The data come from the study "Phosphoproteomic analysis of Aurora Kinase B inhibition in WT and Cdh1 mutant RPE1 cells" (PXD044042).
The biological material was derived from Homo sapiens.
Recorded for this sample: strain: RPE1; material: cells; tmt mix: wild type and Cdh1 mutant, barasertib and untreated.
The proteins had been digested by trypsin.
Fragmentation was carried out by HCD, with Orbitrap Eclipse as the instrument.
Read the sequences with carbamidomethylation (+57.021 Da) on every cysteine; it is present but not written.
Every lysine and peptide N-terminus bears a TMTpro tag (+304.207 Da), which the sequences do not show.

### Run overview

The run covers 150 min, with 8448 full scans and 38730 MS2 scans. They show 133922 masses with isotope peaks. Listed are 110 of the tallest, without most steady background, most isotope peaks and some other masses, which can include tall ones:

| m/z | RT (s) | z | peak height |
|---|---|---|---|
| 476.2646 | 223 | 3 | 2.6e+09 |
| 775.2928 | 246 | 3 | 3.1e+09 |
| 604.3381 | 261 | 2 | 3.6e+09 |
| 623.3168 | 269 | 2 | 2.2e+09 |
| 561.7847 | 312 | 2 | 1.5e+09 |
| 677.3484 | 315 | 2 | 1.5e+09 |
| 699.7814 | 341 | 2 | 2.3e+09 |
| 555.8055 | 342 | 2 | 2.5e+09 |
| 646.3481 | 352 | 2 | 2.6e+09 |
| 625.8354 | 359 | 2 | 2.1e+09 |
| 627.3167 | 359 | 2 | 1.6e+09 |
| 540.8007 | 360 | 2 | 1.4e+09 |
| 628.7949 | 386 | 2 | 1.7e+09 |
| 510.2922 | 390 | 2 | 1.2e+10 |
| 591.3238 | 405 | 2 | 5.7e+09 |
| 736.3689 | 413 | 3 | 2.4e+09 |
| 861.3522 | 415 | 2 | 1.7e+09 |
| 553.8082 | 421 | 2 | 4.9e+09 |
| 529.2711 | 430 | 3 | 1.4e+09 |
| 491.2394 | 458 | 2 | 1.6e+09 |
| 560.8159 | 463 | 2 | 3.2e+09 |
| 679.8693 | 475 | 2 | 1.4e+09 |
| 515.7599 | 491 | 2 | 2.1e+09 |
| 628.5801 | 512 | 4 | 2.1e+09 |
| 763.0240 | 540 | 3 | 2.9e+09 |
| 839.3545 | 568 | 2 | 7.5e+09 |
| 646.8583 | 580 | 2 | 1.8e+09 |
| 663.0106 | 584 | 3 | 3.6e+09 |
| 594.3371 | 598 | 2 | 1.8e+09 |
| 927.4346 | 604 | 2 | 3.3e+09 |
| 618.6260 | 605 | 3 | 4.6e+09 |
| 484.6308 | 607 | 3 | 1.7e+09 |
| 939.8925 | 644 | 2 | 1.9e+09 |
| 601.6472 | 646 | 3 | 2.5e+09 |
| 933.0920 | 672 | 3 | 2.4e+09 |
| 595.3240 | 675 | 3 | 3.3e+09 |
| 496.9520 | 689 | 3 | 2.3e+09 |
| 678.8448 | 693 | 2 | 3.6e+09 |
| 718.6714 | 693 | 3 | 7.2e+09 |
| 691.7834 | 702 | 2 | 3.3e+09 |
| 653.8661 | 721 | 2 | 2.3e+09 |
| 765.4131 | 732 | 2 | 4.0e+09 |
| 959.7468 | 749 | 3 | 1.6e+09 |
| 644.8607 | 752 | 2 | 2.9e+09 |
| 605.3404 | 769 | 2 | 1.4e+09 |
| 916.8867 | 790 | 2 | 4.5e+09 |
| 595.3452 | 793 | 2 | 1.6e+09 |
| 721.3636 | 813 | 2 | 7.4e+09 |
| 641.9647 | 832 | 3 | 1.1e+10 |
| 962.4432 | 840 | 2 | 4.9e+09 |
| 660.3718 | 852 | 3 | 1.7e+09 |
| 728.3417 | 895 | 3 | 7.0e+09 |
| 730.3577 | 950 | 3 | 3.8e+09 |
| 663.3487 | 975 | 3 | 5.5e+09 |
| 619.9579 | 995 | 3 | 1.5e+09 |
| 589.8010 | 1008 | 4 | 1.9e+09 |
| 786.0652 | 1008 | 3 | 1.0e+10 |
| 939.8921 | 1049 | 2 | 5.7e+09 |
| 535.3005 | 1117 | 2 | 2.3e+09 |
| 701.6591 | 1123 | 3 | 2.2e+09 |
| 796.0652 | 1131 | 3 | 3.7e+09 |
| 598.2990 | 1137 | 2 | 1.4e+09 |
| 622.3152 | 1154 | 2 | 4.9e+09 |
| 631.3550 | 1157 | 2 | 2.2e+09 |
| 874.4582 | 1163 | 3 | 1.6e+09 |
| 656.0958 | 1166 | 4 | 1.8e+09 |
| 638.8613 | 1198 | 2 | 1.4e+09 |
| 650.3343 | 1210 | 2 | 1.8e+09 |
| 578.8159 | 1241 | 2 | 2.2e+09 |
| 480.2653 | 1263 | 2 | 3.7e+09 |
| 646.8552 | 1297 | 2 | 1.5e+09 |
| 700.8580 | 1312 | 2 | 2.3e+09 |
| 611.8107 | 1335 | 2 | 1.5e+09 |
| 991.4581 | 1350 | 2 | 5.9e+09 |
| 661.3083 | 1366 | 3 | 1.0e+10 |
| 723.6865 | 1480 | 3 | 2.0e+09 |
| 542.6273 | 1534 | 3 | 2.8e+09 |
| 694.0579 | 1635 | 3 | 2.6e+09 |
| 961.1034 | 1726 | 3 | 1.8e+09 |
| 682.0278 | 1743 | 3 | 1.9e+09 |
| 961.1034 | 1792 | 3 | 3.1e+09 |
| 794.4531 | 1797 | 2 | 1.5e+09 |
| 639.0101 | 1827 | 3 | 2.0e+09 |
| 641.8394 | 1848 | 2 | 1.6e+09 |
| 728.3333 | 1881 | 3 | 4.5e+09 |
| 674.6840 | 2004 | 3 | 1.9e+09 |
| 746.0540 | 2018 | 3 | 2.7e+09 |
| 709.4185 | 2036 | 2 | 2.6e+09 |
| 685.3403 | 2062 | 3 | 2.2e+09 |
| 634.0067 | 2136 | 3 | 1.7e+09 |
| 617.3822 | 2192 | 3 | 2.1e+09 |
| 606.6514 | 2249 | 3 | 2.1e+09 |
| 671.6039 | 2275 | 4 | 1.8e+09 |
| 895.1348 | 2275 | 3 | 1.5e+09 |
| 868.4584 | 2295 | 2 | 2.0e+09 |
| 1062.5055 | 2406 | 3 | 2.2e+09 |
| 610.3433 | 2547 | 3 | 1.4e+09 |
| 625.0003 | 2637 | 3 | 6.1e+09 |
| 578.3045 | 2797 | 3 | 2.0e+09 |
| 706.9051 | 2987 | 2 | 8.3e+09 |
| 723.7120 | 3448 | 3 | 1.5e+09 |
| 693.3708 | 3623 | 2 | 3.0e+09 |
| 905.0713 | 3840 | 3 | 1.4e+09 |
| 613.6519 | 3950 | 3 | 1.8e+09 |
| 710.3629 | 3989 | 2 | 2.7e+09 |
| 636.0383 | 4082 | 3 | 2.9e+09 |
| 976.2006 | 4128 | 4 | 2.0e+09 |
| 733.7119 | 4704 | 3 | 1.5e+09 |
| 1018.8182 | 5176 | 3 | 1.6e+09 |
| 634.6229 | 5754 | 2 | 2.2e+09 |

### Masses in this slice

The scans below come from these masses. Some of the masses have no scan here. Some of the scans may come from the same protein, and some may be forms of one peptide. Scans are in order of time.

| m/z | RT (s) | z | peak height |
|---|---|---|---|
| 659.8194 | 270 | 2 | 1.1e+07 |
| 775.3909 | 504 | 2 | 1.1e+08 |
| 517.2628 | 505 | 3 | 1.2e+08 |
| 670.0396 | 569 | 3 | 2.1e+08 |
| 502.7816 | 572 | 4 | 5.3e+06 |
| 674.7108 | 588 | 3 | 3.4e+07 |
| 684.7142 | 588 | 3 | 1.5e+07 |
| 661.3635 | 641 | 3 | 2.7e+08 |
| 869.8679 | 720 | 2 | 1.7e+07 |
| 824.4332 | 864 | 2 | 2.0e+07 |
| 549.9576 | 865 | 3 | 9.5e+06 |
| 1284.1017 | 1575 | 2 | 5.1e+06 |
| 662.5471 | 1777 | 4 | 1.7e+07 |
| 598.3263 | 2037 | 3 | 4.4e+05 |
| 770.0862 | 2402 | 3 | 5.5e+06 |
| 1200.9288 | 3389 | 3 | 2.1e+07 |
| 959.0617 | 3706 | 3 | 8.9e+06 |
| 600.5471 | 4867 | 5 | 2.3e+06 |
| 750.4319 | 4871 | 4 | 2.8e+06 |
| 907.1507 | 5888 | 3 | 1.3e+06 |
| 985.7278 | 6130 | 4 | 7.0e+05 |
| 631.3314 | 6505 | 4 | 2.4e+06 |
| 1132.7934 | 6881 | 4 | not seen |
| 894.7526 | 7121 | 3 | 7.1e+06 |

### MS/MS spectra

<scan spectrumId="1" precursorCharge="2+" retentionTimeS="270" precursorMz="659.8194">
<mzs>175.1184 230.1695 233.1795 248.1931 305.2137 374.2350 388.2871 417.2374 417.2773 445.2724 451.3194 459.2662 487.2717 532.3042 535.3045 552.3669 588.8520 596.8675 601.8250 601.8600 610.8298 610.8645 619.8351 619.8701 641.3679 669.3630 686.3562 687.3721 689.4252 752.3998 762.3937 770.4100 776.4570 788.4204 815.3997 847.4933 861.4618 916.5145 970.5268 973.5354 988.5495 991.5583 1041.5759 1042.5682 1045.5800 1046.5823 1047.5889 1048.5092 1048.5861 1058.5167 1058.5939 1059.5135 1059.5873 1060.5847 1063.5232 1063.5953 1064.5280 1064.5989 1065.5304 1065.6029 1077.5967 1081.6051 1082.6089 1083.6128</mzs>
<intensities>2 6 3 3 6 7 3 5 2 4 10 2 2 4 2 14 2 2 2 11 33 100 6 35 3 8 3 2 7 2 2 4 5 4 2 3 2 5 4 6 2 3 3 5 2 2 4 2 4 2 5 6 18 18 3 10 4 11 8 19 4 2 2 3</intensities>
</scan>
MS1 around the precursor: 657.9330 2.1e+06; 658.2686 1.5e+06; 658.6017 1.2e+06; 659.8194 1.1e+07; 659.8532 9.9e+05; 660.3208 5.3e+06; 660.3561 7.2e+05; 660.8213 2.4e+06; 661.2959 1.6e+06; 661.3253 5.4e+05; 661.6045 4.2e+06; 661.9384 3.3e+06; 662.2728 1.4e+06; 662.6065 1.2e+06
Interpretation: TESAS[Phospho]VQGR
Confidence: 60%
Lower-ranked matches: TES[Phospho]ASVQGR 30%
Protein: Ribosome-binding protein 1 (RRBP1, Q9P2E9)
Fragment annotation for the leading candidate: y1 (175.1184); y4 (459.2662); b2 (535.3045); y7-98 (686.3562); y8-98 (815.3997); b5-98 (762.3937); b6-98 (861.4618); precursor-98(2+) (610.8298); intact tag (305.2137)

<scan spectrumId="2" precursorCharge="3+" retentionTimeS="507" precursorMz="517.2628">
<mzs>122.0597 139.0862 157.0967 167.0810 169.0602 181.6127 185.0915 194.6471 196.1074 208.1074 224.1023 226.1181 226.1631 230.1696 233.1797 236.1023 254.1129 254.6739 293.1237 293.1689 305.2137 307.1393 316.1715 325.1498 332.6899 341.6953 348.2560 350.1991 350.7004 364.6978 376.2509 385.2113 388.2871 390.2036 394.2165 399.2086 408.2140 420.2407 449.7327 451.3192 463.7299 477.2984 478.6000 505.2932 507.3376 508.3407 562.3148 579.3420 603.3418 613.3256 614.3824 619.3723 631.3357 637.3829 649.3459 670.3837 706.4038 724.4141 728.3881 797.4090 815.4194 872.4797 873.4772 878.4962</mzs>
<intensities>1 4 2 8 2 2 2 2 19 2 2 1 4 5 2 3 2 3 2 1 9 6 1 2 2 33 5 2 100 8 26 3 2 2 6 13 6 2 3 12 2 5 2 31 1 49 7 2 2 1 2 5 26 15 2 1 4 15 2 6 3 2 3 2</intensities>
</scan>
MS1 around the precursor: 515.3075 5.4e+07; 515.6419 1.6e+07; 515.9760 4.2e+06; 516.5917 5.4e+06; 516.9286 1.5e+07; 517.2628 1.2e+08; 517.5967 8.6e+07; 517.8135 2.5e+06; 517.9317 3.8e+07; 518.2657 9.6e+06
Interpretation: AEGS[Phospho]PSEGK
Confidence: 99%
Lower-ranked matches: none in contention
Protein: Ribosome-binding protein 1 (RRBP1, Q9P2E9)
Fragment annotation: y1 (451.3192); y1(2+) (226.1631); y2 (508.3407); y2(2+) (254.6739); y3 (637.3829); y4 (724.4141); b1 (376.2509); b2 (505.2932); b3 (562.3148); y3-18 (619.3723); y4-18 (706.4038); b4-98 (631.3357); b5-98 (728.3881); b6-98 (815.4194); a1 (348.2560); a2 (477.2984); internal PS-28 (157.0967); internal PS-18 (167.0810); internal PS (185.0915); intact tag (305.2137)

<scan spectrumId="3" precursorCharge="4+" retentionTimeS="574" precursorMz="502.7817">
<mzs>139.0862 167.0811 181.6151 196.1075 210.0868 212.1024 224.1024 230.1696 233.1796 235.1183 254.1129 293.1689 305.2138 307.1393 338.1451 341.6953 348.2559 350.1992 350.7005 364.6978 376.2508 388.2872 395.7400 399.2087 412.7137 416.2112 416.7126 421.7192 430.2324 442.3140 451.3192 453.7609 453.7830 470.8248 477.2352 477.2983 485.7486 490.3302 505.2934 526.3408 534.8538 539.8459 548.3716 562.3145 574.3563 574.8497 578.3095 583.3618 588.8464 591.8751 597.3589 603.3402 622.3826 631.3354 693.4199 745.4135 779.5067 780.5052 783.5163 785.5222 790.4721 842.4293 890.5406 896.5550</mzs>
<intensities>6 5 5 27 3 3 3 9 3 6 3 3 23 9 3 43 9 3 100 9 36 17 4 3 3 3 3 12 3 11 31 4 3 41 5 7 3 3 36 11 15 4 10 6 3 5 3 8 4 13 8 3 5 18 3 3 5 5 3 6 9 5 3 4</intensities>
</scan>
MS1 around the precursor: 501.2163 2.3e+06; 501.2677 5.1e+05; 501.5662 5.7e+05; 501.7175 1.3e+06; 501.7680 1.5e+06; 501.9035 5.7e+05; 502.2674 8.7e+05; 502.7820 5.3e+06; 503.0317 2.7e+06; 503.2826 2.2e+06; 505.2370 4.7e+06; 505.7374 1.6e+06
Interpretation: AEGS[Phospho]PNQGKK
Confidence: 99%
Lower-ranked matches: none in contention
Protein: Ribosome-binding protein 1 (RRBP1, Q9P2E9)
Fragment annotation: y1 (451.3192); y2(2+) (442.3140); y3(2+) (470.8248); y4(2+) (534.8538); y5(2+) (591.8751); b1 (376.2508); b2 (505.2934); b3 (562.3145); y4-17(2+) (526.3408); y5-17(2+) (583.3618); b4-98 (631.3354); b6-98 (842.4293); a1 (348.2559); a2 (477.2983); intact tag (305.2138)

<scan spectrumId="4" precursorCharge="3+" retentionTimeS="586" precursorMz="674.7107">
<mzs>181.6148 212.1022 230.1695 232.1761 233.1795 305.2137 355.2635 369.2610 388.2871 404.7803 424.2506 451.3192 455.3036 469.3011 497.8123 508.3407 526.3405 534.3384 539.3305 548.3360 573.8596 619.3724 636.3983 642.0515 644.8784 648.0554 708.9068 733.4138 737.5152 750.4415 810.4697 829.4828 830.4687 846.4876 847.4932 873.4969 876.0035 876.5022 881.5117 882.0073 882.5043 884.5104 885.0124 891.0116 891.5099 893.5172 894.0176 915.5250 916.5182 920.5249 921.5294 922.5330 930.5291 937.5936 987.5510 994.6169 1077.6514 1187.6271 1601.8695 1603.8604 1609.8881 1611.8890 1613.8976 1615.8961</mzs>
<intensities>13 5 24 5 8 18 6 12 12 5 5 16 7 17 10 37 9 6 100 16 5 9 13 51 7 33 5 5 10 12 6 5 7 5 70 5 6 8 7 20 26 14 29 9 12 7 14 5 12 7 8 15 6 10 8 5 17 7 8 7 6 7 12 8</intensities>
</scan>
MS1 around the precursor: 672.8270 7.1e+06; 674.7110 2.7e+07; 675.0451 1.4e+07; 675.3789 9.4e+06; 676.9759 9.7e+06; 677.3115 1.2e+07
Interpretation: KAEGT[Phospho]PNQGK
Confidence: 99%
Lower-ranked matches: none in contention
Protein: Ribosome-binding protein 1 (RRBP1, Q9P2E9)
Fragment annotation: y1 (451.3192); y2 (508.3407); y3 (636.3983); y4 (750.4415); y5 (847.4932); y5(2+) (424.2506); b1 (737.5152); b1(2+) (369.2610); b2(2+) (404.7803); b3 (937.5936); b3(2+) (469.3011); b4 (994.6169); b4(2+) (497.8123); y3-17 (619.3724); y4-17 (733.4138); y5-17 (830.4687); y6-98 (930.5291); y7-98 (987.5510); y9-98 (1187.6271); b5-98 (1077.6514); b5-98(2+) (539.3305); b7-98(2+) (644.8784); b8-98(2+) (708.9068); precursor-98(3+) (642.0515); internal PN (212.1022); intact tag (305.2137)

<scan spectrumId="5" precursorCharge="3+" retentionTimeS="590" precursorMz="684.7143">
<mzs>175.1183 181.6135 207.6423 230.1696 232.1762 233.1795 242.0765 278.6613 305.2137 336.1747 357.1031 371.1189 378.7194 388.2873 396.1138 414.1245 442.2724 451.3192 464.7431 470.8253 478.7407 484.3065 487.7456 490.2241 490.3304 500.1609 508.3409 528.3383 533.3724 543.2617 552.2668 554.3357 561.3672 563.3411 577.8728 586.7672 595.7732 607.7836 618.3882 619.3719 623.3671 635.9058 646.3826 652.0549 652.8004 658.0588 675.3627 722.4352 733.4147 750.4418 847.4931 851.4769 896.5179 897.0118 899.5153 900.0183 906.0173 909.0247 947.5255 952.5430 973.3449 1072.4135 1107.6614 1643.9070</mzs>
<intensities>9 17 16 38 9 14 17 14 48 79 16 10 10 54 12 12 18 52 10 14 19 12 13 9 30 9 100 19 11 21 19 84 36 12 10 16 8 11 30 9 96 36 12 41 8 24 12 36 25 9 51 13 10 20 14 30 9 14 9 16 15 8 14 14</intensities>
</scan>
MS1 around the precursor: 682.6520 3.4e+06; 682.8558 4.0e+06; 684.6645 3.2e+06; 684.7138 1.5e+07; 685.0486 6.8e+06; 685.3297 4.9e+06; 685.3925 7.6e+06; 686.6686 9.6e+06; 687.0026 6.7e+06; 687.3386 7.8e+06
Interpretation: KTEGT[Phospho]PNQGK
Confidence: 99%
Lower-ranked matches: none in contention
Protein: Ribosome-binding protein 1 (RRBP1, Q9P2E9)
Fragment annotation: y1 (451.3192); y2 (508.3409); y4 (750.4418); y5 (847.4931); y8(2+) (607.7836); b3(2+) (484.3065); y2-18 (490.3304); y3-18 (618.3882); y3-17 (619.3719); y4-17 (733.4147); b5-98 (1107.6614); b5-98(2+) (554.3357); precursor-98(3+) (652.0549); intact tag (305.2137)

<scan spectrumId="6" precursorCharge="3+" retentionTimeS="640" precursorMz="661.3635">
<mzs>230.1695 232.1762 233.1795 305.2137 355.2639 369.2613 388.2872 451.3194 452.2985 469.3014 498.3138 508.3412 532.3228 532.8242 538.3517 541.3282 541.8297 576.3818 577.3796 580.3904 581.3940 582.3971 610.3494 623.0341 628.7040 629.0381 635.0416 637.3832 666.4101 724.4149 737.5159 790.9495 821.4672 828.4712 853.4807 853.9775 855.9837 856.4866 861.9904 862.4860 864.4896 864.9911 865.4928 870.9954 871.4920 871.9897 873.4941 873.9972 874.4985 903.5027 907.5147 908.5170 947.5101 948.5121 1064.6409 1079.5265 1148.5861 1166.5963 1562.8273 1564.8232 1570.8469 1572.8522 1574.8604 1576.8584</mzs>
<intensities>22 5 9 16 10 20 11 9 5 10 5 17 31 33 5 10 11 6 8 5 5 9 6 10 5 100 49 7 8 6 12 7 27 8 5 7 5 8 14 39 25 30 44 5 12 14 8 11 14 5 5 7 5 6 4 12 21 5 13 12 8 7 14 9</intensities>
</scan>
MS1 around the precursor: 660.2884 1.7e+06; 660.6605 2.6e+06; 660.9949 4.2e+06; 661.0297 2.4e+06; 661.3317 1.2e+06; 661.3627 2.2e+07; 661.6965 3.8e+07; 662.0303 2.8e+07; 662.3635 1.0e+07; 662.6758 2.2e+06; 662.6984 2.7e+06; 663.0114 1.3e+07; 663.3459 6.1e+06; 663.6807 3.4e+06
Relative to scan 2, the neutral mass is about 432.30 Da heavier. Shared peaks include that scan's y1, y2, y3 and y4.
Interpretation: KAEGS[Phospho]PSEGK
Confidence: 99%
Lower-ranked matches: none in contention
Protein: Ribosome-binding protein 1 (RRBP1, Q9P2E9)
Fragment annotation: y1 (451.3194); y2 (508.3412); y3 (637.3832); y4 (724.4149); y5 (821.4672); b1 (737.5159); b1(2+) (369.2613); b3(2+) (469.3014); y7-98 (947.5101); b5-98(2+) (532.3228); precursor-98(3+) (628.7040); intact tag (305.2137); b5-98(2+) 13C (532.8242); y7-98 13C (948.5121)

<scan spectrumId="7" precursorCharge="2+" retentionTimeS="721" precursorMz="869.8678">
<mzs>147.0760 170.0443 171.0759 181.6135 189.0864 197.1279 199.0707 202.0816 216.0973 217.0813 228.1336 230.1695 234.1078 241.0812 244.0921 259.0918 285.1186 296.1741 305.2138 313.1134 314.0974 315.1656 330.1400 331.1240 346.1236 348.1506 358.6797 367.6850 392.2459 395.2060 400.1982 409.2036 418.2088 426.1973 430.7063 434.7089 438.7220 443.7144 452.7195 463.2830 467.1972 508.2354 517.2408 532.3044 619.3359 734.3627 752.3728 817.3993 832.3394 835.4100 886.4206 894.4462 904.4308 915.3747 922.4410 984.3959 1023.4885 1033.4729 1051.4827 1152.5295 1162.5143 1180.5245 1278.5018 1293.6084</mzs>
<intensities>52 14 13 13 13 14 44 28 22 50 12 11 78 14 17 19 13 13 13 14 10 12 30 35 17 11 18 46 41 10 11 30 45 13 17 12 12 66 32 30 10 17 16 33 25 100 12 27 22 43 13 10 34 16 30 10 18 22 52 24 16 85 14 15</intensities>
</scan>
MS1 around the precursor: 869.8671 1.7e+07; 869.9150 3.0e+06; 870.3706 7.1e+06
Interpretation: SAS[Phospho]SDTSEELNSQ
Confidence: 75%
Lower-ranked matches: SASS[Phospho]DTSEELNSQ 25%
Protein: Na(+)/H(+) exchange regulatory cofactor NHE-RF1 (NHERF1, O14745)
Fragment annotation for the leading candidate: y1 (147.0760); y2 (234.1078); y3 (348.1506); b1 (392.2459); b2 (463.2830); b5 (832.3394); b9 (1278.5018); y2-18 (216.0973); y2-17 (217.0813); y3-18 (330.1400); y3-17 (331.1240); b3-98 (532.3044); b4-98 (619.3359); b5-98 (734.3627); b6-98 (835.4100); b6-18 (915.3747); b7-98 (922.4410); b8-98 (1051.4827); b9-98 (1180.5245); b10-98 (1293.6084); internal TS-18 (171.0759); internal TS (189.0864); internal NS (202.0816); internal LN (228.1336); internal EE-18 (241.0812); internal EE (259.0918); internal LNS (315.1656); internal SEE (346.1236); intact tag (305.2138)

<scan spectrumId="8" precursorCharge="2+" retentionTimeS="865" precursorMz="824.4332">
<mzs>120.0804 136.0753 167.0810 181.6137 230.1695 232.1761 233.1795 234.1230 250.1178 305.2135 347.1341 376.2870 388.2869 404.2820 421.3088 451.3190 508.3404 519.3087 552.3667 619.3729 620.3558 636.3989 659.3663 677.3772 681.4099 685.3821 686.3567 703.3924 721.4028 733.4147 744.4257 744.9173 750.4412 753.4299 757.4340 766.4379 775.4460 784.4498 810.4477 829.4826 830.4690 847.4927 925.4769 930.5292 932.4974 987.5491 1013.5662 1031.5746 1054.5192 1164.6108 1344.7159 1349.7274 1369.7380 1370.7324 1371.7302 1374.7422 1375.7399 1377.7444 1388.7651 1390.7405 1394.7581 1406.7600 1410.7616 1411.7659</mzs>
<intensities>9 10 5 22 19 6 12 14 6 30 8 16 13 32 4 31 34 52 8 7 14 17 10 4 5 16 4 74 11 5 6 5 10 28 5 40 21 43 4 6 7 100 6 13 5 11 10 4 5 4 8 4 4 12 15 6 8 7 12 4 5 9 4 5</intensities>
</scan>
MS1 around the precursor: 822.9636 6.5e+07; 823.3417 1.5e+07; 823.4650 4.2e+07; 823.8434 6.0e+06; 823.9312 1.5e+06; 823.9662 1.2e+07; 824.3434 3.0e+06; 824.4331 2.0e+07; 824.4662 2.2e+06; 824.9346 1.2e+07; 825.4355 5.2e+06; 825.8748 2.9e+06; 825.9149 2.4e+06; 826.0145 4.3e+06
Interpretation: VDTT[Phospho]PNQGK
Confidence: 99%
Lower-ranked matches: none in contention
Protein: Ribosome-binding protein 1 (RRBP1, Q9P2E9)
Fragment annotation: y1 (451.3190); y2 (508.3404); y3 (636.3989); y4 (750.4412); y5 (847.4927); b1 (404.2820); b2 (519.3087); b3 (620.3558); y3-17 (619.3729); y4-17 (733.4147); y5-17 (830.4690); y6-98 (930.5292); y7-98 (1031.5746); b4-98 (703.3924); a1 (376.2870); precursor-98(2+) (775.4460); intact tag (305.2135)

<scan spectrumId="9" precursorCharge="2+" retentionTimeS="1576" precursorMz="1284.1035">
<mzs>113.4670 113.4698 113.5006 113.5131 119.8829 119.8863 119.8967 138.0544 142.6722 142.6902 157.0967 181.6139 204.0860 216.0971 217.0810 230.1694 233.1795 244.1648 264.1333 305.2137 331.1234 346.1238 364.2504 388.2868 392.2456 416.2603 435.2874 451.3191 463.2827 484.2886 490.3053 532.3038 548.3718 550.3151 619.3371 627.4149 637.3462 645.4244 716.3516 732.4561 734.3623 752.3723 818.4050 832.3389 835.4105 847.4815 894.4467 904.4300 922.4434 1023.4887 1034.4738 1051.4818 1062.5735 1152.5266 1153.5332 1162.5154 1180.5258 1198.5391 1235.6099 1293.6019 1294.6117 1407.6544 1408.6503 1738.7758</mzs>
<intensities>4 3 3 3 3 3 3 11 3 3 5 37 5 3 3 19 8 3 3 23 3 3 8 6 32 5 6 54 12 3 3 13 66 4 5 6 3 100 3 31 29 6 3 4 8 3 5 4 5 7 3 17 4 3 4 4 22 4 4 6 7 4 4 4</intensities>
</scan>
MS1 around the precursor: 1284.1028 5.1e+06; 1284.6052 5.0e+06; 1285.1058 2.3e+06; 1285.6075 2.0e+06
Interpretation: SASSDT[Phospho]SEELNSQDSPPK
Confidence: 50%
Lower-ranked matches: SASSDTS[Phospho]EELNSQDSPPK 35%; SASS[Phospho]DTSEELNSQDSPPK 10%
Protein: Na(+)/H(+) exchange regulatory cofactor NHE-RF1 (NHERF1, O14745)
Fragment annotation for the leading candidate: y1 (451.3191); y2 (548.3718); y3 (645.4244); y4 (732.4561); y5 (847.4815); y7 (1062.5735); b1 (392.2456); b2 (463.2827); b3 (550.3151); b4 (637.3462); b5 (752.3723); y3-18 (627.4149); b3-18 (532.3038); b4-18 (619.3371); b5-18 (734.3623); b6-98 (835.4105); b7-98 (922.4434); b8-98 (1051.4818); b9-98 (1180.5258); b10-98 (1293.6019); b11-98 (1407.6544); a1 (364.2504); a2 (435.2874); internal SQ (216.0971); internal SE (217.0810); internal SQD (331.1234); internal SEE (346.1238); intact tag (305.2137); b10-98 13C (1294.6117); b11-98 13C (1408.6503)

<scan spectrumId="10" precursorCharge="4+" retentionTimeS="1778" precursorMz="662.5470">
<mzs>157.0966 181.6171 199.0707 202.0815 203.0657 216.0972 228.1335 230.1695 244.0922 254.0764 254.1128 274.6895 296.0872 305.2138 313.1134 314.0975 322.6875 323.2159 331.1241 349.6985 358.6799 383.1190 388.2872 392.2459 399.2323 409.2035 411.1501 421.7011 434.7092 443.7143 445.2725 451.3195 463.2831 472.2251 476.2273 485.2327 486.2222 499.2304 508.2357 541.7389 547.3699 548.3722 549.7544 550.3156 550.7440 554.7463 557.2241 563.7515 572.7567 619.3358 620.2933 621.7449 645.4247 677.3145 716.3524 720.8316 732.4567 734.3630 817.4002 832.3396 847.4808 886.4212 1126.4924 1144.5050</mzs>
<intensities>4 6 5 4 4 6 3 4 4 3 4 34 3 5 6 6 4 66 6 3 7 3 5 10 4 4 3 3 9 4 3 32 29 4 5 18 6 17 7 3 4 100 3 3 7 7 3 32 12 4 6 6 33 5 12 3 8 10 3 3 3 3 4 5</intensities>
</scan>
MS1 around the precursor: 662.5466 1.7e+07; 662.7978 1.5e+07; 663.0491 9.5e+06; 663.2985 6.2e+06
Interpretation: SASS[Phospho]DTS[Phospho]EELNSQDSPPK
Confidence: 45%
Lower-ranked matches: SASS[Phospho]DT[Phospho]SEELNSQDSPPK 30%; SASS[Phospho]DTSEELNS[Phospho]QDSPPK 15%
Protein: Na(+)/H(+) exchange regulatory cofactor NHE-RF1 (NHERF1, O14745)
Fragment annotation for the leading candidate: y1 (451.3195); y2 (548.3722); y2(2+) (274.6895); y3 (645.4247); y3(2+) (323.2159); y4 (732.4567); y5 (847.4808); b1 (392.2459); b2 (463.2831); b3 (550.3156); b5 (832.3396); b2-18 (445.2725); b4-98 (619.3358); b5-98 (734.3630); internal NS (202.0815); internal DS (203.0657); internal SQ (216.0972); internal LN (228.1335); internal QD (244.0922); internal SQD-18 (313.1134); internal SQD (331.1241); internal EELN (486.2222); intact tag (305.2138)

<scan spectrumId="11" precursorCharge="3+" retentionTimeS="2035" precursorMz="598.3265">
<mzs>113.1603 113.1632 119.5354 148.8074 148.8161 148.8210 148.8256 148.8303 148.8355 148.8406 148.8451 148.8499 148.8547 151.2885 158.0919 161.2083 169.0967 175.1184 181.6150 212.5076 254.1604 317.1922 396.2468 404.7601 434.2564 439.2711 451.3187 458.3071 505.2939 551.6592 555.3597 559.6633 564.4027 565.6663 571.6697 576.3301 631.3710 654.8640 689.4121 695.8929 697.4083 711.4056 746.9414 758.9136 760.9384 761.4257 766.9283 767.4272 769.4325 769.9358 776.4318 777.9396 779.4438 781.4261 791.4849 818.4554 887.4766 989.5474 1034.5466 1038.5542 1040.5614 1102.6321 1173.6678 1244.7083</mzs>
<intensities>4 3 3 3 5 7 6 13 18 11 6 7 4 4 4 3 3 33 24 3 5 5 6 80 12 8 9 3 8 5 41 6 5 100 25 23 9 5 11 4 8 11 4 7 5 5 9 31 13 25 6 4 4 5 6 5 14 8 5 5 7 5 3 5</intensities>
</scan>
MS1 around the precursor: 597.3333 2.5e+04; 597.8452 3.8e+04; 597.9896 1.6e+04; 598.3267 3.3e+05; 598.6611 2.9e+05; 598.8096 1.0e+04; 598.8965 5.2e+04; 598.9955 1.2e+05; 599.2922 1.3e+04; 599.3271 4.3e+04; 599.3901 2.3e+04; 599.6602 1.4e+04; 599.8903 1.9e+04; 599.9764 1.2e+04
Interpretation: EAALES[Phospho]PRPALVR
Confidence: 99%
Lower-ranked matches: none in contention
Protein: Na(+)/H(+) exchange regulatory cofactor NHE-RF1 (NHERF1, O14745)
Fragment annotation: y1 (175.1184); y4 (458.3071); y5 (555.3597); y7(2+) (404.7601); b1 (434.2564); b2 (505.2939); b3 (576.3301); b4 (689.4121); b5 (818.4554); y1-17 (158.0919); y7-17 (791.4849); y7-17(2+) (396.2468); y8-98(2+) (439.2711); y12-98(2+) (631.3710); b6-98 (887.4766); b10-98(2+) (654.8640); b11-98(2+) (711.4056); b12-98(2+) (760.9384); precursor-98(3+) (565.6663); internal PA (169.0967); internal PR (254.1604)

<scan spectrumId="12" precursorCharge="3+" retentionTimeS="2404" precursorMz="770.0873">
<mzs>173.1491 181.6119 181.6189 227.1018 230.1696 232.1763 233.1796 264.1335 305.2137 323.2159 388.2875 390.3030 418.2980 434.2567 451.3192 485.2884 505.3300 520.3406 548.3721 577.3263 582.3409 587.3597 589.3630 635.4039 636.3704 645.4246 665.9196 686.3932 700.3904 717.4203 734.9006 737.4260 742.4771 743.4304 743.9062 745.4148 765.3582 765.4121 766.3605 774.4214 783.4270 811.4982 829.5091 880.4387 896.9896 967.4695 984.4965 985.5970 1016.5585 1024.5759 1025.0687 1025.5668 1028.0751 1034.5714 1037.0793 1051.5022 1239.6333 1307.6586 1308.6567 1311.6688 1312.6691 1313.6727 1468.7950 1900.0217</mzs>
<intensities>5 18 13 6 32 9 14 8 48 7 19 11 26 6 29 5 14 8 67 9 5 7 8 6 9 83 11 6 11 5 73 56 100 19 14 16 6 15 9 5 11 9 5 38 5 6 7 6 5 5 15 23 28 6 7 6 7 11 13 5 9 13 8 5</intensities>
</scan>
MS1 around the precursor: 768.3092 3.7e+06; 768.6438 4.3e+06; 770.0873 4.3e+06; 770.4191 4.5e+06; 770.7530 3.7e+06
Interpretation: LSMEDSKS[Phospho]PPPK
Confidence: 99%
Lower-ranked matches: none in contention
Protein: Regulation of nuclear pre-mRNA domain-containing protein 1B (RPRD1B, Q9NQG5)
Fragment annotation: y1 (451.3192); y2 (548.3721); y3 (645.4246); y3(2+) (323.2159); y4 (742.4771); b1 (418.2980); b2 (505.3300); b3 (636.3704); b4 (765.4121); b5 (880.4387); b6 (967.4695); b7(2+) (700.3904); y5-98 (811.4982); y7-98(2+) (665.9196); y11-98(2+) (896.9896); b8-98 (1468.7950); b8-98(2+) (734.9006); b9-98(2+) (783.4270); a1 (390.3030); precursor-98(3+) (737.4260); internal SK (520.3406); intact tag (305.2137)

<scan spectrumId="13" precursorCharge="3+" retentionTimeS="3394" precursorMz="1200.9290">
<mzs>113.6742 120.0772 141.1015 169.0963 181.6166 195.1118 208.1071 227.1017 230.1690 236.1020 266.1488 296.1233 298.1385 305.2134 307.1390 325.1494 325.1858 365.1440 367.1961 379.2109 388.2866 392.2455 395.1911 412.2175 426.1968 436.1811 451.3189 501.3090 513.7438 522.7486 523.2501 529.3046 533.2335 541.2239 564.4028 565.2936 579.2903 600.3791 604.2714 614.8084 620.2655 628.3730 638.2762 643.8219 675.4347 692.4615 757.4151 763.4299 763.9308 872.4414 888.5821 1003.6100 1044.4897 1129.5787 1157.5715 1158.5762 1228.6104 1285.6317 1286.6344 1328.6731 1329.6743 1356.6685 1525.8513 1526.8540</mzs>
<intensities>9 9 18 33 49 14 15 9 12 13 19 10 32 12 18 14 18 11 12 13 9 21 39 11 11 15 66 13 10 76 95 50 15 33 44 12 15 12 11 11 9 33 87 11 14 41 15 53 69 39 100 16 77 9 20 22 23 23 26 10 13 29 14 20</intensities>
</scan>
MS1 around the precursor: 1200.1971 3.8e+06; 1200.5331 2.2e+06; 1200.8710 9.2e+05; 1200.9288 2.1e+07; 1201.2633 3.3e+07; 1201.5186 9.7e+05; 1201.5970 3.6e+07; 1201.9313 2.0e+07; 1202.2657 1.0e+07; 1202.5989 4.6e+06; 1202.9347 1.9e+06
Interpretation: SHVEDGDIAGAPASS[Phospho]PEAPPAEQDPVQLK
Confidence: 75%
Lower-ranked matches: SHVEDGDIAGAPAS[Phospho]SPEAPPAEQDPVQLK 20%
Protein: Ribosome-binding protein 1 (RRBP1, Q9P2E9)
Fragment annotation for the leading candidate: y1 (451.3189); y2 (564.4028); y3 (692.4615); y5 (888.5821); y6 (1003.6100); y11 (1525.8513); y11(2+) (763.4299); y19(2+) (1158.5762); b1 (392.2455); b2 (529.3046); b3 (628.3730); b4 (757.4151); b4(2+) (379.2109); b5 (872.4414); b7 (1044.4897); b7(2+) (522.7486); b8 (1157.5715); b8(2+) (579.2903); b9 (1228.6104); b9(2+) (614.8084); b10 (1285.6317); b11 (1356.6685); y3-17 (675.4347); b7-18(2+) (513.7438); a2 (501.3090); a3 (600.3791); a8 (1129.5787); a11 (1328.6731); internal AP-28 (141.1015); internal AP (169.0963); internal PP (195.1118); internal PE (227.1017); internal APP (266.1488); internal PEA (298.1385); internal PVQ (325.1858); internal PEAP (395.1911); internal PAEQ (426.1968); internal PPAEQ (523.2501); internal PAEQD (541.2239); internal PPAEQD (638.2762); intact tag (305.2134); y11(2+) 13C (763.9308); b10 13C (1286.6344); a11 13C (1329.6743); y11 13C (1526.8540)

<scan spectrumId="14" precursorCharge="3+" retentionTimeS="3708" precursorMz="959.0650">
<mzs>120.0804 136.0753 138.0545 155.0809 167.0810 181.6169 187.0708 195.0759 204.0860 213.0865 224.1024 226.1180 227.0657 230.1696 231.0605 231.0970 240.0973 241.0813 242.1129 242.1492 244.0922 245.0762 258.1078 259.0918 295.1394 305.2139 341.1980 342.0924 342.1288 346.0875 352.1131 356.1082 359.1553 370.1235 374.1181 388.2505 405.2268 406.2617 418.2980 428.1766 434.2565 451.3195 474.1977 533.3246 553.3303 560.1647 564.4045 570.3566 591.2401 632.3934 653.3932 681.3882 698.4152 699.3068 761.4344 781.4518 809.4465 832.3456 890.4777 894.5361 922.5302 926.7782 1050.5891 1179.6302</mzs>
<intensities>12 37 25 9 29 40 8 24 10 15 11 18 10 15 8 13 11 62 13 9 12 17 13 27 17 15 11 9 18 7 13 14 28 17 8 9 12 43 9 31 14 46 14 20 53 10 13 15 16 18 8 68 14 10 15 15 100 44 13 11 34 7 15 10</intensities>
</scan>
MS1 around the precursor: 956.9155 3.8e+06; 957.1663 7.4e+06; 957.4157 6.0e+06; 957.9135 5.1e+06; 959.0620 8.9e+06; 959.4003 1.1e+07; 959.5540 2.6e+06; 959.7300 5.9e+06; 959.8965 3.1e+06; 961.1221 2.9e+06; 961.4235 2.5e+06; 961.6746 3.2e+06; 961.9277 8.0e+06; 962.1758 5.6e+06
Interpretation: TFQQIQEEEDDDYPGSYS[Phospho]PQD
Confidence: 98%
Lower-ranked matches: none in contention
Protein: Regulation of nuclear pre-mRNA domain-containing protein 1B (RPRD1B, Q9NQG5)
Fragment annotation: y3 (359.1553); b1 (406.2617); b2 (553.3303); b3 (681.3882); b4 (809.4465); b5 (922.5302); b6 (1050.5891); b7 (1179.6302); y2-18 (244.0922); y2-17 (245.0762); y3-17 (342.1288); y4-98 (428.1766); y5-98 (591.2401); y8-98 (832.3456); a3 (653.3932); a4 (781.4518); a5 (894.5361); internal PG (155.0809); internal PGS-18 (224.1024); internal PQ (226.1180); internal DD (231.0605); internal EE-28 (231.0970); internal QE-18 (240.0973); internal EE-18 (241.0813); internal PGS (242.1129); internal QI (242.1492); internal QE (258.1078); internal EE (259.0918); internal DDD (346.0875); internal EED-18 (356.1082); internal EED (374.1181); imm(F) (120.0804); imm(Y) (136.0753); intact tag (305.2139)

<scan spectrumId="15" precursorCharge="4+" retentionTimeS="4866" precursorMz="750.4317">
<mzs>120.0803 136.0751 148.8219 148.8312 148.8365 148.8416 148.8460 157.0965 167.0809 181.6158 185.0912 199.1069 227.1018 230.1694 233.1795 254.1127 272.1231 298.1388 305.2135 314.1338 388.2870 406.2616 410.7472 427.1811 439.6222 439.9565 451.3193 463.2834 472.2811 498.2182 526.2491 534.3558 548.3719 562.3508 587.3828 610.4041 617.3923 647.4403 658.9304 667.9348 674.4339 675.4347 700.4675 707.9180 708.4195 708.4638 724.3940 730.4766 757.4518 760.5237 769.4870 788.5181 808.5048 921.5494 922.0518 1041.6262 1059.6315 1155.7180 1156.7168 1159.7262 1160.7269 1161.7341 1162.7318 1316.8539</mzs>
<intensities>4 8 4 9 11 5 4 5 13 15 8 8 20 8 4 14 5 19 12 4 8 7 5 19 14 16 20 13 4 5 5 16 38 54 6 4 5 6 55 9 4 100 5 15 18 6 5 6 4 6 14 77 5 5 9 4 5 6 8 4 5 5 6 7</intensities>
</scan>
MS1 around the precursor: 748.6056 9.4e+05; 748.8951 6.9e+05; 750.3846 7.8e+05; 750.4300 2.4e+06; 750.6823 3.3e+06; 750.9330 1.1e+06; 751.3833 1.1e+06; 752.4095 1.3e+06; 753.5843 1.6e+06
Interpretation: TGVLLPSSPEAEVPGKLS[Phospho]PK
Confidence: 99%
Lower-ranked matches: none in contention
Protein: NUAK family SNF1-like kinase 1 (NUAK1, O60285)
Fragment annotation: y1 (451.3193); y2 (548.3719); y7(2+) (707.9180); y7(3+) (472.2811); y8(2+) (757.4518); b1 (406.2616); b2 (463.2834); b3 (562.3508); b4 (675.4347); b5 (788.5181); b8 (1059.6315); y3-98 (617.3923); y4-98 (730.4766); y6-98(2+) (610.4041); y7-98 (1316.8539); y7-98(2+) (658.9304); y8-98(2+) (708.4638); y10-98(2+) (808.5048); y12-98(2+) (921.5494); b8-18 (1041.6262); a3 (534.3558); a4 (647.4403); a5 (760.5237); internal GV (157.0965); internal PS-18 (167.0809); internal PS (185.0912); internal PE-28 (199.1069); internal PE (227.1018); internal PSS-18 (254.1127); internal PSS (272.1231); internal PEA (298.1388); internal SPE (314.1338); internal PEAE (427.1811); internal PSSPE (498.2182); internal PEAEV (526.2491); internal PGK (587.3828); internal PGKL (700.4675); intact tag (305.2135); y7(2+) 13C (708.4195); y12-98(2+) 13C (922.0518)

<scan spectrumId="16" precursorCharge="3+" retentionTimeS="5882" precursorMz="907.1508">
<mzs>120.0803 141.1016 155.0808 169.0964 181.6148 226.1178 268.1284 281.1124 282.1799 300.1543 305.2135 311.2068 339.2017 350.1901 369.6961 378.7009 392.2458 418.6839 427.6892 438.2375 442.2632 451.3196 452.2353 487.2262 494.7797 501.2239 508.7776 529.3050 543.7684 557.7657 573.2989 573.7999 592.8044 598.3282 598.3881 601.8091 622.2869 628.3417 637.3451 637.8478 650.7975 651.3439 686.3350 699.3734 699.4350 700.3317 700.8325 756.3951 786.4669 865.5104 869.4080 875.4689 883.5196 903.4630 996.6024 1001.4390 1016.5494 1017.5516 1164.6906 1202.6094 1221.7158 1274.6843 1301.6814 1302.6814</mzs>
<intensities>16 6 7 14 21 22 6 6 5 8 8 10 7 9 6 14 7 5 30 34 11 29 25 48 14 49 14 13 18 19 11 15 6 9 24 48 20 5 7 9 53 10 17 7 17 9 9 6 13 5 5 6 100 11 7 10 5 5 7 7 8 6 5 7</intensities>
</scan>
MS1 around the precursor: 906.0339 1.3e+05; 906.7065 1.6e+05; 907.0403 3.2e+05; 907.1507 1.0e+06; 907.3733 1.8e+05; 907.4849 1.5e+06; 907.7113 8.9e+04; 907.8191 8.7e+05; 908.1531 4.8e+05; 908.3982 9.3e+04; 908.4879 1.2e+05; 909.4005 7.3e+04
Interpretation: SHS[Phospho]TGFIEGVVGPALPSTFK
Confidence: 85%
Lower-ranked matches: SHST[Phospho]GFIEGVVGPALPSTFK 15%
Protein: NUAK family SNF1-like kinase 1 (NUAK1, O60285)
Fragment annotation for the leading candidate: y1 (451.3196); y2 (598.3881); y3 (699.4350); y4 (786.4669); y5 (883.5196); y5(2+) (442.2632); y6 (996.6024); y8 (1164.6906); y9 (1221.7158); b1 (392.2458); b2 (529.3050); b5(2+) (427.6892); b6 (1001.4390); b6(2+) (501.2239); b7(2+) (557.7657); b8(2+) (622.2869); b9(2+) (650.7975); b10(2+) (700.3317); y5-18 (865.5104); b3-98 (598.3282); b4-98 (699.3734); b4-98(2+) (350.1901); b5-98 (756.3951); b5-98(2+) (378.7009); b5-18(2+) (418.6839); b6-98 (903.4630); b6-98(2+) (452.2353); b7-98 (1016.5494); b7-98(2+) (508.7776); b8-98(2+) (573.2989); b9-98 (1202.6094); b9-98(2+) (601.8091); b10-98 (1301.6814); b10-98(2+) (651.3439); internal PA-28 (141.1016); internal GP (155.0808); internal PA (169.0964); internal GPA (226.1178); internal PAL (282.1799); internal IEG (300.1543); internal GPAL (339.2017); imm(F) (120.0803); intact tag (305.2135); b8-98(2+) 13C (573.7999); b10(2+) 13C (700.8325); b7-98 13C (1017.5516); b10-98 13C (1302.6814)

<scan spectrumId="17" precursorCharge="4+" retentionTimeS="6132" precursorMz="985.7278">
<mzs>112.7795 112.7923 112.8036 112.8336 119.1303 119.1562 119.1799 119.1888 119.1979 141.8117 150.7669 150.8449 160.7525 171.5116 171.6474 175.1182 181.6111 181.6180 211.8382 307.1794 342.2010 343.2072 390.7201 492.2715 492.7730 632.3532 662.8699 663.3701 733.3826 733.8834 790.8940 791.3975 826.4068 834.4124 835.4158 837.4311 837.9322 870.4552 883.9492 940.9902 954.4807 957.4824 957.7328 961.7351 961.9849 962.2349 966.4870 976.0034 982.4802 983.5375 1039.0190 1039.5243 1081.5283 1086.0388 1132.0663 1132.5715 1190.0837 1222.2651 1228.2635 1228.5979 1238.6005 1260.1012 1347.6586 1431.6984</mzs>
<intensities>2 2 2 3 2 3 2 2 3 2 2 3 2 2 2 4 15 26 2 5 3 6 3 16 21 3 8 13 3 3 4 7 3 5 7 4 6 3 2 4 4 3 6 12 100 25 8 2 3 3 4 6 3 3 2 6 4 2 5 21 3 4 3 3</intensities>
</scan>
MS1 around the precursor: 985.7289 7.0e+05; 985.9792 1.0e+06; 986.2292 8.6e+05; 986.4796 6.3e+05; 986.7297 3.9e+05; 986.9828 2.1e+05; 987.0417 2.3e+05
Interpretation: S[Phospho]YSRPSSVISDDSVLSSDSFDLLDLQENRPAR
Confidence: 40%
Lower-ranked matches: SYS[Phospho]RPSSVISDDSVLSSDSFDLLDLQENRPAR 30%; SYSRPSS[Phospho]VISDDSVLSSDSFDLLDLQENRPAR 10%; SYSRPS[Phospho]SVISDDSVLSSDSFDLLDLQENRPAR 10%
Protein: NUAK family SNF1-like kinase 1 (NUAK1, O60285)
Fragment annotation for the leading candidate: y1 (175.1182); y3 (343.2072); y5(2+) (307.1794); y7 (870.4552); y8 (983.5375); y8(2+) (492.2715); y11(2+) (662.8699); y14(2+) (837.4311); y9-17 (1081.5283); b4-98(2+) (390.7201); b9-98(2+) (632.3532); b11-98(2+) (733.3826); b12-98(2+) (790.8940); b13-98(2+) (834.4124); b14-98(2+) (883.9492); b11-98(2+) 13C (733.8834); b12-98(2+) 13C (791.3975); y14(2+) 13C (837.9322)

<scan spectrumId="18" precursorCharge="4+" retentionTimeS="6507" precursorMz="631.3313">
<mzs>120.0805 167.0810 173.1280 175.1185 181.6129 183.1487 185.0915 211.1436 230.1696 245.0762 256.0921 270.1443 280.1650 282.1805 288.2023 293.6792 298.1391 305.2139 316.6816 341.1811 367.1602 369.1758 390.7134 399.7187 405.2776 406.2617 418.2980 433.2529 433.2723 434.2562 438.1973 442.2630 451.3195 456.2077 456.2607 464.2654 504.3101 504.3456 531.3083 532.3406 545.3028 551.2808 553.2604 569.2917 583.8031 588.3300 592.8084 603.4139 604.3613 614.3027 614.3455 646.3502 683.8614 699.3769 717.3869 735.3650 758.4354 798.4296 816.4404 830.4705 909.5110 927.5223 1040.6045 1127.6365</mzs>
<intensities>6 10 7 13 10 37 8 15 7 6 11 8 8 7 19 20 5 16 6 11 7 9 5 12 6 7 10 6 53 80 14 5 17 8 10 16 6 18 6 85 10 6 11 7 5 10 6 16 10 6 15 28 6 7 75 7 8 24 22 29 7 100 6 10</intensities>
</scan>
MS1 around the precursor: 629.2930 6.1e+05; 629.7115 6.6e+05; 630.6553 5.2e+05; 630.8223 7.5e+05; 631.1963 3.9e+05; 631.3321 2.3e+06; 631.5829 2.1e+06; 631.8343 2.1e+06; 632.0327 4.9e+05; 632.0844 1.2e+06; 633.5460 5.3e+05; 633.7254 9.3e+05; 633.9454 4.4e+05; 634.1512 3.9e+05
Interpretation: EPT[Phospho]PSIASDISLPIATQELR
Confidence: 60%
Lower-ranked matches: EPTPS[Phospho]IASDISLPIATQELR 25%; EPTPSIAS[Phospho]DISLPIATQELR 15%
Protein: Extended synaptotagmin-2 (ESYT2, A0FGR8)
Fragment annotation for the leading candidate: y1 (175.1185); y2 (288.2023); y4 (545.3028); y5 (646.3502); y6 (717.3869); y7 (830.4705); y8 (927.5223); y8(2+) (464.2654); y9 (1040.6045); y10 (1127.6365); b1 (434.2562); b2 (531.3083); y6-18 (699.3769); y8-18 (909.5110); b3-98 (614.3455); b5-98 (798.4296); a1 (406.2617); internal PS-18 (167.0810); internal LP-28 (183.1487); internal PS (185.0915); internal LP (211.1436); internal PIA (282.1805); intact tag (305.2139)

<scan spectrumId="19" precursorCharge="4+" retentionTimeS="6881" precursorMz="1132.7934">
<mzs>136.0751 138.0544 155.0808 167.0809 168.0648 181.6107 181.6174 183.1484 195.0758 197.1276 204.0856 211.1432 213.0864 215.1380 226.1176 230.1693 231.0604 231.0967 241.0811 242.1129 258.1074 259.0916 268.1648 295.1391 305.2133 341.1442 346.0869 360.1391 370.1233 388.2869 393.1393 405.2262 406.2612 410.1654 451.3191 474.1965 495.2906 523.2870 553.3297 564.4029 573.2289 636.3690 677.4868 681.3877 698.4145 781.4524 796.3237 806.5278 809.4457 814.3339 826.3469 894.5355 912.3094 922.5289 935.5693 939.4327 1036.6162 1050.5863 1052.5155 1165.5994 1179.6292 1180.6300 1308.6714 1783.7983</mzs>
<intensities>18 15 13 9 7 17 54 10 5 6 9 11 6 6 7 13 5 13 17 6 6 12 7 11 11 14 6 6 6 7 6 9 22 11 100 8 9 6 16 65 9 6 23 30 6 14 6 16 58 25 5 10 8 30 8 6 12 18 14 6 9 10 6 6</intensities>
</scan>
Against scan 14, this peptide measures about 1652.97 Da heavier. The peaks in common include scan 14's b1, b2, b3, b4, b5, b6 and b7.
Interpretation: TFQQIQEEEDDDYPGSYS[Phospho]PQDPSAGPLLTEELIK
Confidence: 55%
Lower-ranked matches: TFQQIQEEEDDDYPGS[Phospho]YSPQDPSAGPLLTEELIK 15%; TFQQIQEEEDDDYPGSYSPQDPS[Phospho]AGPLLTEELIK 10%; TFQQIQEEEDDDY[Phospho]PGSYSPQDPSAGPLLTEELIK 5%; none of these 15%
Protein: Regulation of nuclear pre-mRNA domain-containing protein 1B (RPRD1B, Q9NQG5)
Fragment annotation for the leading candidate: y1 (451.3191); y2 (564.4029); y3 (677.4868); y4 (806.5278); y5 (935.5693); y6 (1036.6162); b1 (406.2612); b2 (553.3297); b3 (681.3877); b4 (809.4457); b5 (922.5289); b6 (1050.5863); b7 (1179.6292); b8 (1308.6714); a4 (781.4524); a5 (894.5355); internal PG (155.0808); internal PL-28 (183.1484); internal LT-18 (197.1276); internal PL (211.1432); internal DP (213.0864); internal LT (215.1380); internal PQ (226.1176); internal DD (231.0604); internal TE (231.0967); internal EE-18 (241.0811); internal PGS (242.1129); internal QE (258.1074); internal EE (259.0916); internal GPL (268.1648); internal PQD (341.1442); internal DDD (346.0869); internal TEE (360.1391); internal PSAGPL (523.2870); imm(Y) (136.0751); intact tag (305.2133); b7 13C (1180.6300)

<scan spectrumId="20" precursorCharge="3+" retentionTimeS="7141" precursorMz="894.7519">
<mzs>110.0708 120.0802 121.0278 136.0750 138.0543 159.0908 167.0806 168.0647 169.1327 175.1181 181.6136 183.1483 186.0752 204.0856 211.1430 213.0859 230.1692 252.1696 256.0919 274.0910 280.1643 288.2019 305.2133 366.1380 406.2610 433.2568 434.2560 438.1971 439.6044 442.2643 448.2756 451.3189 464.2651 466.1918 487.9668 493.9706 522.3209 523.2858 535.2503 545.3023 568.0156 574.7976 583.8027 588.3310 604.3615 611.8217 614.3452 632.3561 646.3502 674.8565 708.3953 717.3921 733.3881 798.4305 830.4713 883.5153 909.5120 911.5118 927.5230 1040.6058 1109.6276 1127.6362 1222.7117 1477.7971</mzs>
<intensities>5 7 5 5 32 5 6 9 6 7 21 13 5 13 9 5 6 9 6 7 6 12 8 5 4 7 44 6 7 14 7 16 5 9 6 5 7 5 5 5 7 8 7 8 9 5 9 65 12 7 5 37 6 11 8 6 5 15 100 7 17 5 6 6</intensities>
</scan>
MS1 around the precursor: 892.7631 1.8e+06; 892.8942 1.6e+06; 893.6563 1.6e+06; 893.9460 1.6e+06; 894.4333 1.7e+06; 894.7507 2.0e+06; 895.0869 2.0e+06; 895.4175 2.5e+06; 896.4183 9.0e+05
Interpretation: EPTPS[Phospho]IAS[Phospho]DIS[Phospho]LPIATQELR
Confidence: 95%
Lower-ranked matches: none in contention
Protein: Extended synaptotagmin-2 (ESYT2, A0FGR8)
Fragment annotation: y1 (175.1181); y2 (288.2019); y4 (545.3023); y5 (646.3502); y6 (717.3921); y7 (830.4713); y8 (927.5230); y8(2+) (464.2651); y9 (1040.6058); b1 (434.2560); b3 (632.3561); y8-18 (909.5120); y10-98 (1109.6276); y11-98 (1222.7117); b3-18 (614.3452); b5-98 (798.4305); b6-98 (911.5118); a1 (406.2610); a3 (604.3615); internal LP-28 (183.1483); internal LP (211.1430); intact tag (305.2133)

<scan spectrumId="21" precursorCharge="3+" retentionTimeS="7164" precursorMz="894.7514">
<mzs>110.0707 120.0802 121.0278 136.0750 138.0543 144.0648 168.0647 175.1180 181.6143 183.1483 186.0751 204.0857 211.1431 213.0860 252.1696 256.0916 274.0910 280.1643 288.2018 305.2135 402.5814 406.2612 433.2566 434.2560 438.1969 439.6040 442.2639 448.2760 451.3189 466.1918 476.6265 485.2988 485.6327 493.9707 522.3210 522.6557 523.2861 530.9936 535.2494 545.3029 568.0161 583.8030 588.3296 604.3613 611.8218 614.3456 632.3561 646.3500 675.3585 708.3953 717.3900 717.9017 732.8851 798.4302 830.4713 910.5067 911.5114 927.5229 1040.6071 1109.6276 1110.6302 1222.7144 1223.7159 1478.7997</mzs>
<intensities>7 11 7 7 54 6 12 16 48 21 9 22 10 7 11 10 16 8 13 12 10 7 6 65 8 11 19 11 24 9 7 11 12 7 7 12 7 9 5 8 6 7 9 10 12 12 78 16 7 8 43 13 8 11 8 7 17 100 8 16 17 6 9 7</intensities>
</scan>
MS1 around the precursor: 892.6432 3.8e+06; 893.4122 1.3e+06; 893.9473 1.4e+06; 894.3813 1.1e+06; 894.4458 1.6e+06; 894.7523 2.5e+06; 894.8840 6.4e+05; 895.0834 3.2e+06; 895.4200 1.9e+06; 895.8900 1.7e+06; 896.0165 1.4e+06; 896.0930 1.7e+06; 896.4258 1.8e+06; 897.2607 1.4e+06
Same precursor as scan 20 and at about the same time. Shared peaks include that scan's y1, y2, y4, y5, y6, y7, y8 and y9.
Interpretation: EPTPS[Phospho]IAS[Phospho]DIS[Phospho]LPIATQELR
Confidence: 95%
Lower-ranked matches: none in contention
Protein: Extended synaptotagmin-2 (ESYT2, A0FGR8)
Fragment annotation: y1 (175.1180); y2 (288.2018); y4 (545.3029); y5 (646.3500); y6 (717.3900); y7 (830.4713); y8 (927.5229); y9 (1040.6071); b1 (434.2560); b3 (632.3561); y10-98 (1109.6276); y11-98 (1222.7144); b3-18 (614.3456); b5-98 (798.4302); b6-98 (911.5114); a1 (406.2612); a3 (604.3613); internal LP-28 (183.1483); internal LP (211.1431); intact tag (305.2135); y10-98 13C (1110.6302)

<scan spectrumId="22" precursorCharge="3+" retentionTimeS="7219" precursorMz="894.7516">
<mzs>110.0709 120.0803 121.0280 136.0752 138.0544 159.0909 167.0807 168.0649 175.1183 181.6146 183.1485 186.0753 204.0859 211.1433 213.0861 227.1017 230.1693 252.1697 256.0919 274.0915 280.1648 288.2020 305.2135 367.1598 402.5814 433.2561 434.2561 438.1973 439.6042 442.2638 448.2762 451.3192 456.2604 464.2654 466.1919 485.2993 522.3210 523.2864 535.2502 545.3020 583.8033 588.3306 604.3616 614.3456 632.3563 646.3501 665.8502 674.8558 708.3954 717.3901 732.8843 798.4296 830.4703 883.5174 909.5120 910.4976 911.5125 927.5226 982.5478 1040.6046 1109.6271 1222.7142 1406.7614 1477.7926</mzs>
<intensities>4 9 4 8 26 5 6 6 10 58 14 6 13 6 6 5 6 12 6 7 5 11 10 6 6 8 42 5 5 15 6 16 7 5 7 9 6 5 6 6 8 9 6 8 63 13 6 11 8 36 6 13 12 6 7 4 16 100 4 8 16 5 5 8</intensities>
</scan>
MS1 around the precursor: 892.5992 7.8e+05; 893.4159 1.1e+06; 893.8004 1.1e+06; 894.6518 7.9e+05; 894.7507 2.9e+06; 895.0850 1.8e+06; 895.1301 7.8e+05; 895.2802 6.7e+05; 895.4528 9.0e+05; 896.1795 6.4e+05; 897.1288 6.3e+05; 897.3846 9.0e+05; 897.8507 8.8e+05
Same precursor as scan 21. The peaks in common include that scan's y1, y2, y4, y5, y6, y7, y8 and y9.
Interpretation: EPTPS[Phospho]IAS[Phospho]DIS[Phospho]LPIATQELR
Confidence: 95%
Lower-ranked matches: none in contention
Protein: Extended synaptotagmin-2 (ESYT2, A0FGR8)
Fragment annotation: y1 (175.1183); y2 (288.2020); y4 (545.3020); y5 (646.3501); y6 (717.3901); y7 (830.4703); y8 (927.5226); y8(2+) (464.2654); y9 (1040.6046); b1 (434.2561); b3 (632.3563); y8-18 (909.5120); y8-17 (910.4976); y10-98 (1109.6271); y11-98 (1222.7142); b3-18 (614.3456); b5-98 (798.4296); b6-98 (911.5125); b7-98 (982.5478); a3 (604.3616); internal LP-28 (183.1485); internal LP (211.1433); intact tag (305.2135)

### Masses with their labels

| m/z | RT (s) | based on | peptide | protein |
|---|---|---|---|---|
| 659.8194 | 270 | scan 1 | TESAS[Phospho]VQGR (site uncertain) | RRBP1 |
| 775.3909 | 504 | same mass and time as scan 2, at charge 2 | AEGS[Phospho]PSEGK | RRBP1 |
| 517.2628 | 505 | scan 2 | AEGS[Phospho]PSEGK | RRBP1 |
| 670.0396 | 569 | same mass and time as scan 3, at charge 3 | AEGS[Phospho]PNQGKK | RRBP1 |
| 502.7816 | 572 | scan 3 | AEGS[Phospho]PNQGKK | RRBP1 |
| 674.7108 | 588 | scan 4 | KAEGT[Phospho]PNQGK | RRBP1 |
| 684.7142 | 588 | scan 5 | KTEGT[Phospho]PNQGK | RRBP1 |
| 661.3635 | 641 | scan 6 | KAEGS[Phospho]PSEGK | RRBP1 |
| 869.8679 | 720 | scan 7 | SAS[Phospho]SDTSEELNSQ (site uncertain) | NHERF1 |
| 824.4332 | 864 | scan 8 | VDTT[Phospho]PNQGK | RRBP1 |
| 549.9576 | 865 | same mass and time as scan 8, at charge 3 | VDTT[Phospho]PNQGK | RRBP1 |
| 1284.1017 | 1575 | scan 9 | SASSDT[Phospho]SEELNSQDSPPK (site uncertain) | NHERF1 |
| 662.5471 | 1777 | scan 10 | SASS[Phospho]DTS[Phospho]EELNSQDSPPK (site uncertain) | NHERF1 |
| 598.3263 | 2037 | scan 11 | EAALES[Phospho]PRPALVR | NHERF1 |
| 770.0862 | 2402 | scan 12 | LSMEDSKS[Phospho]PPPK | RPRD1B |
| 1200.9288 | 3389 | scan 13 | SHVEDGDIAGAPASS[Phospho]PEAPPAEQDPVQLK (site uncertain) | RRBP1 |
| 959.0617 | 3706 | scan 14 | TFQQIQEEEDDDYPGSYS[Phospho]PQD | RPRD1B |
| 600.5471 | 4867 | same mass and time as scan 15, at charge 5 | TGVLLPSSPEAEVPGKLS[Phospho]PK | NUAK1 |
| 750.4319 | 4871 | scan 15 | TGVLLPSSPEAEVPGKLS[Phospho]PK | NUAK1 |
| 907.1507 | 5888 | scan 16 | SHS[Phospho]TGFIEGVVGPALPSTFK (site uncertain) | NUAK1 |
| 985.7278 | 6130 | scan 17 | S[Phospho]YSRPSSVISDDSVLSSDSFDLLDLQENRPAR (site uncertain) | NUAK1 |
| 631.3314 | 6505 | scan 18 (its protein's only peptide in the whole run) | EPT[Phospho]PSIASDISLPIATQELR (site uncertain) | ESYT2 (rests on one peptide) |
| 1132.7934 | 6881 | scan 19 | TFQQIQEEEDDDYPGSYS[Phospho]PQDPSAGPLLTEELIK (site uncertain) | RPRD1B |
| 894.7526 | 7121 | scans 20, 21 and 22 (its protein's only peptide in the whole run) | EPTPS[Phospho]IAS[Phospho]DIS[Phospho]LPIATQELR | ESYT2 (rests on one peptide) |

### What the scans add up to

- Scans 1, 2, 3, 4, 5, 6, 8 and 13: 8 peptides of Ribosome-binding protein 1 (RRBP1, Q9P2E9). These scans cover residues 221-240, 272-280, 569-578, 580-589, 600-608 and 1263-1291 of its 1410 residues.
- Scans 7, 9, 10 and 11: 3 peptides of Na(+)/H(+) exchange regulatory cofactor NHE-RF1 (NHERF1, O14745). These scans cover residues 275-305 of its 358 residues.
- Scans 12, 14 and 19: 3 peptides of Regulation of nuclear pre-mRNA domain-containing protein 1B (RPRD1B, Q9NQG5). These scans cover residues 127-138 and 149-182 of its 326 residues.
- Scans 15, 16 and 17: 3 peptides of NUAK family SNF1-like kinase 1 (NUAK1, O60285). These scans cover residues 411-430, 438-457 and 564-595 of its 661 residues.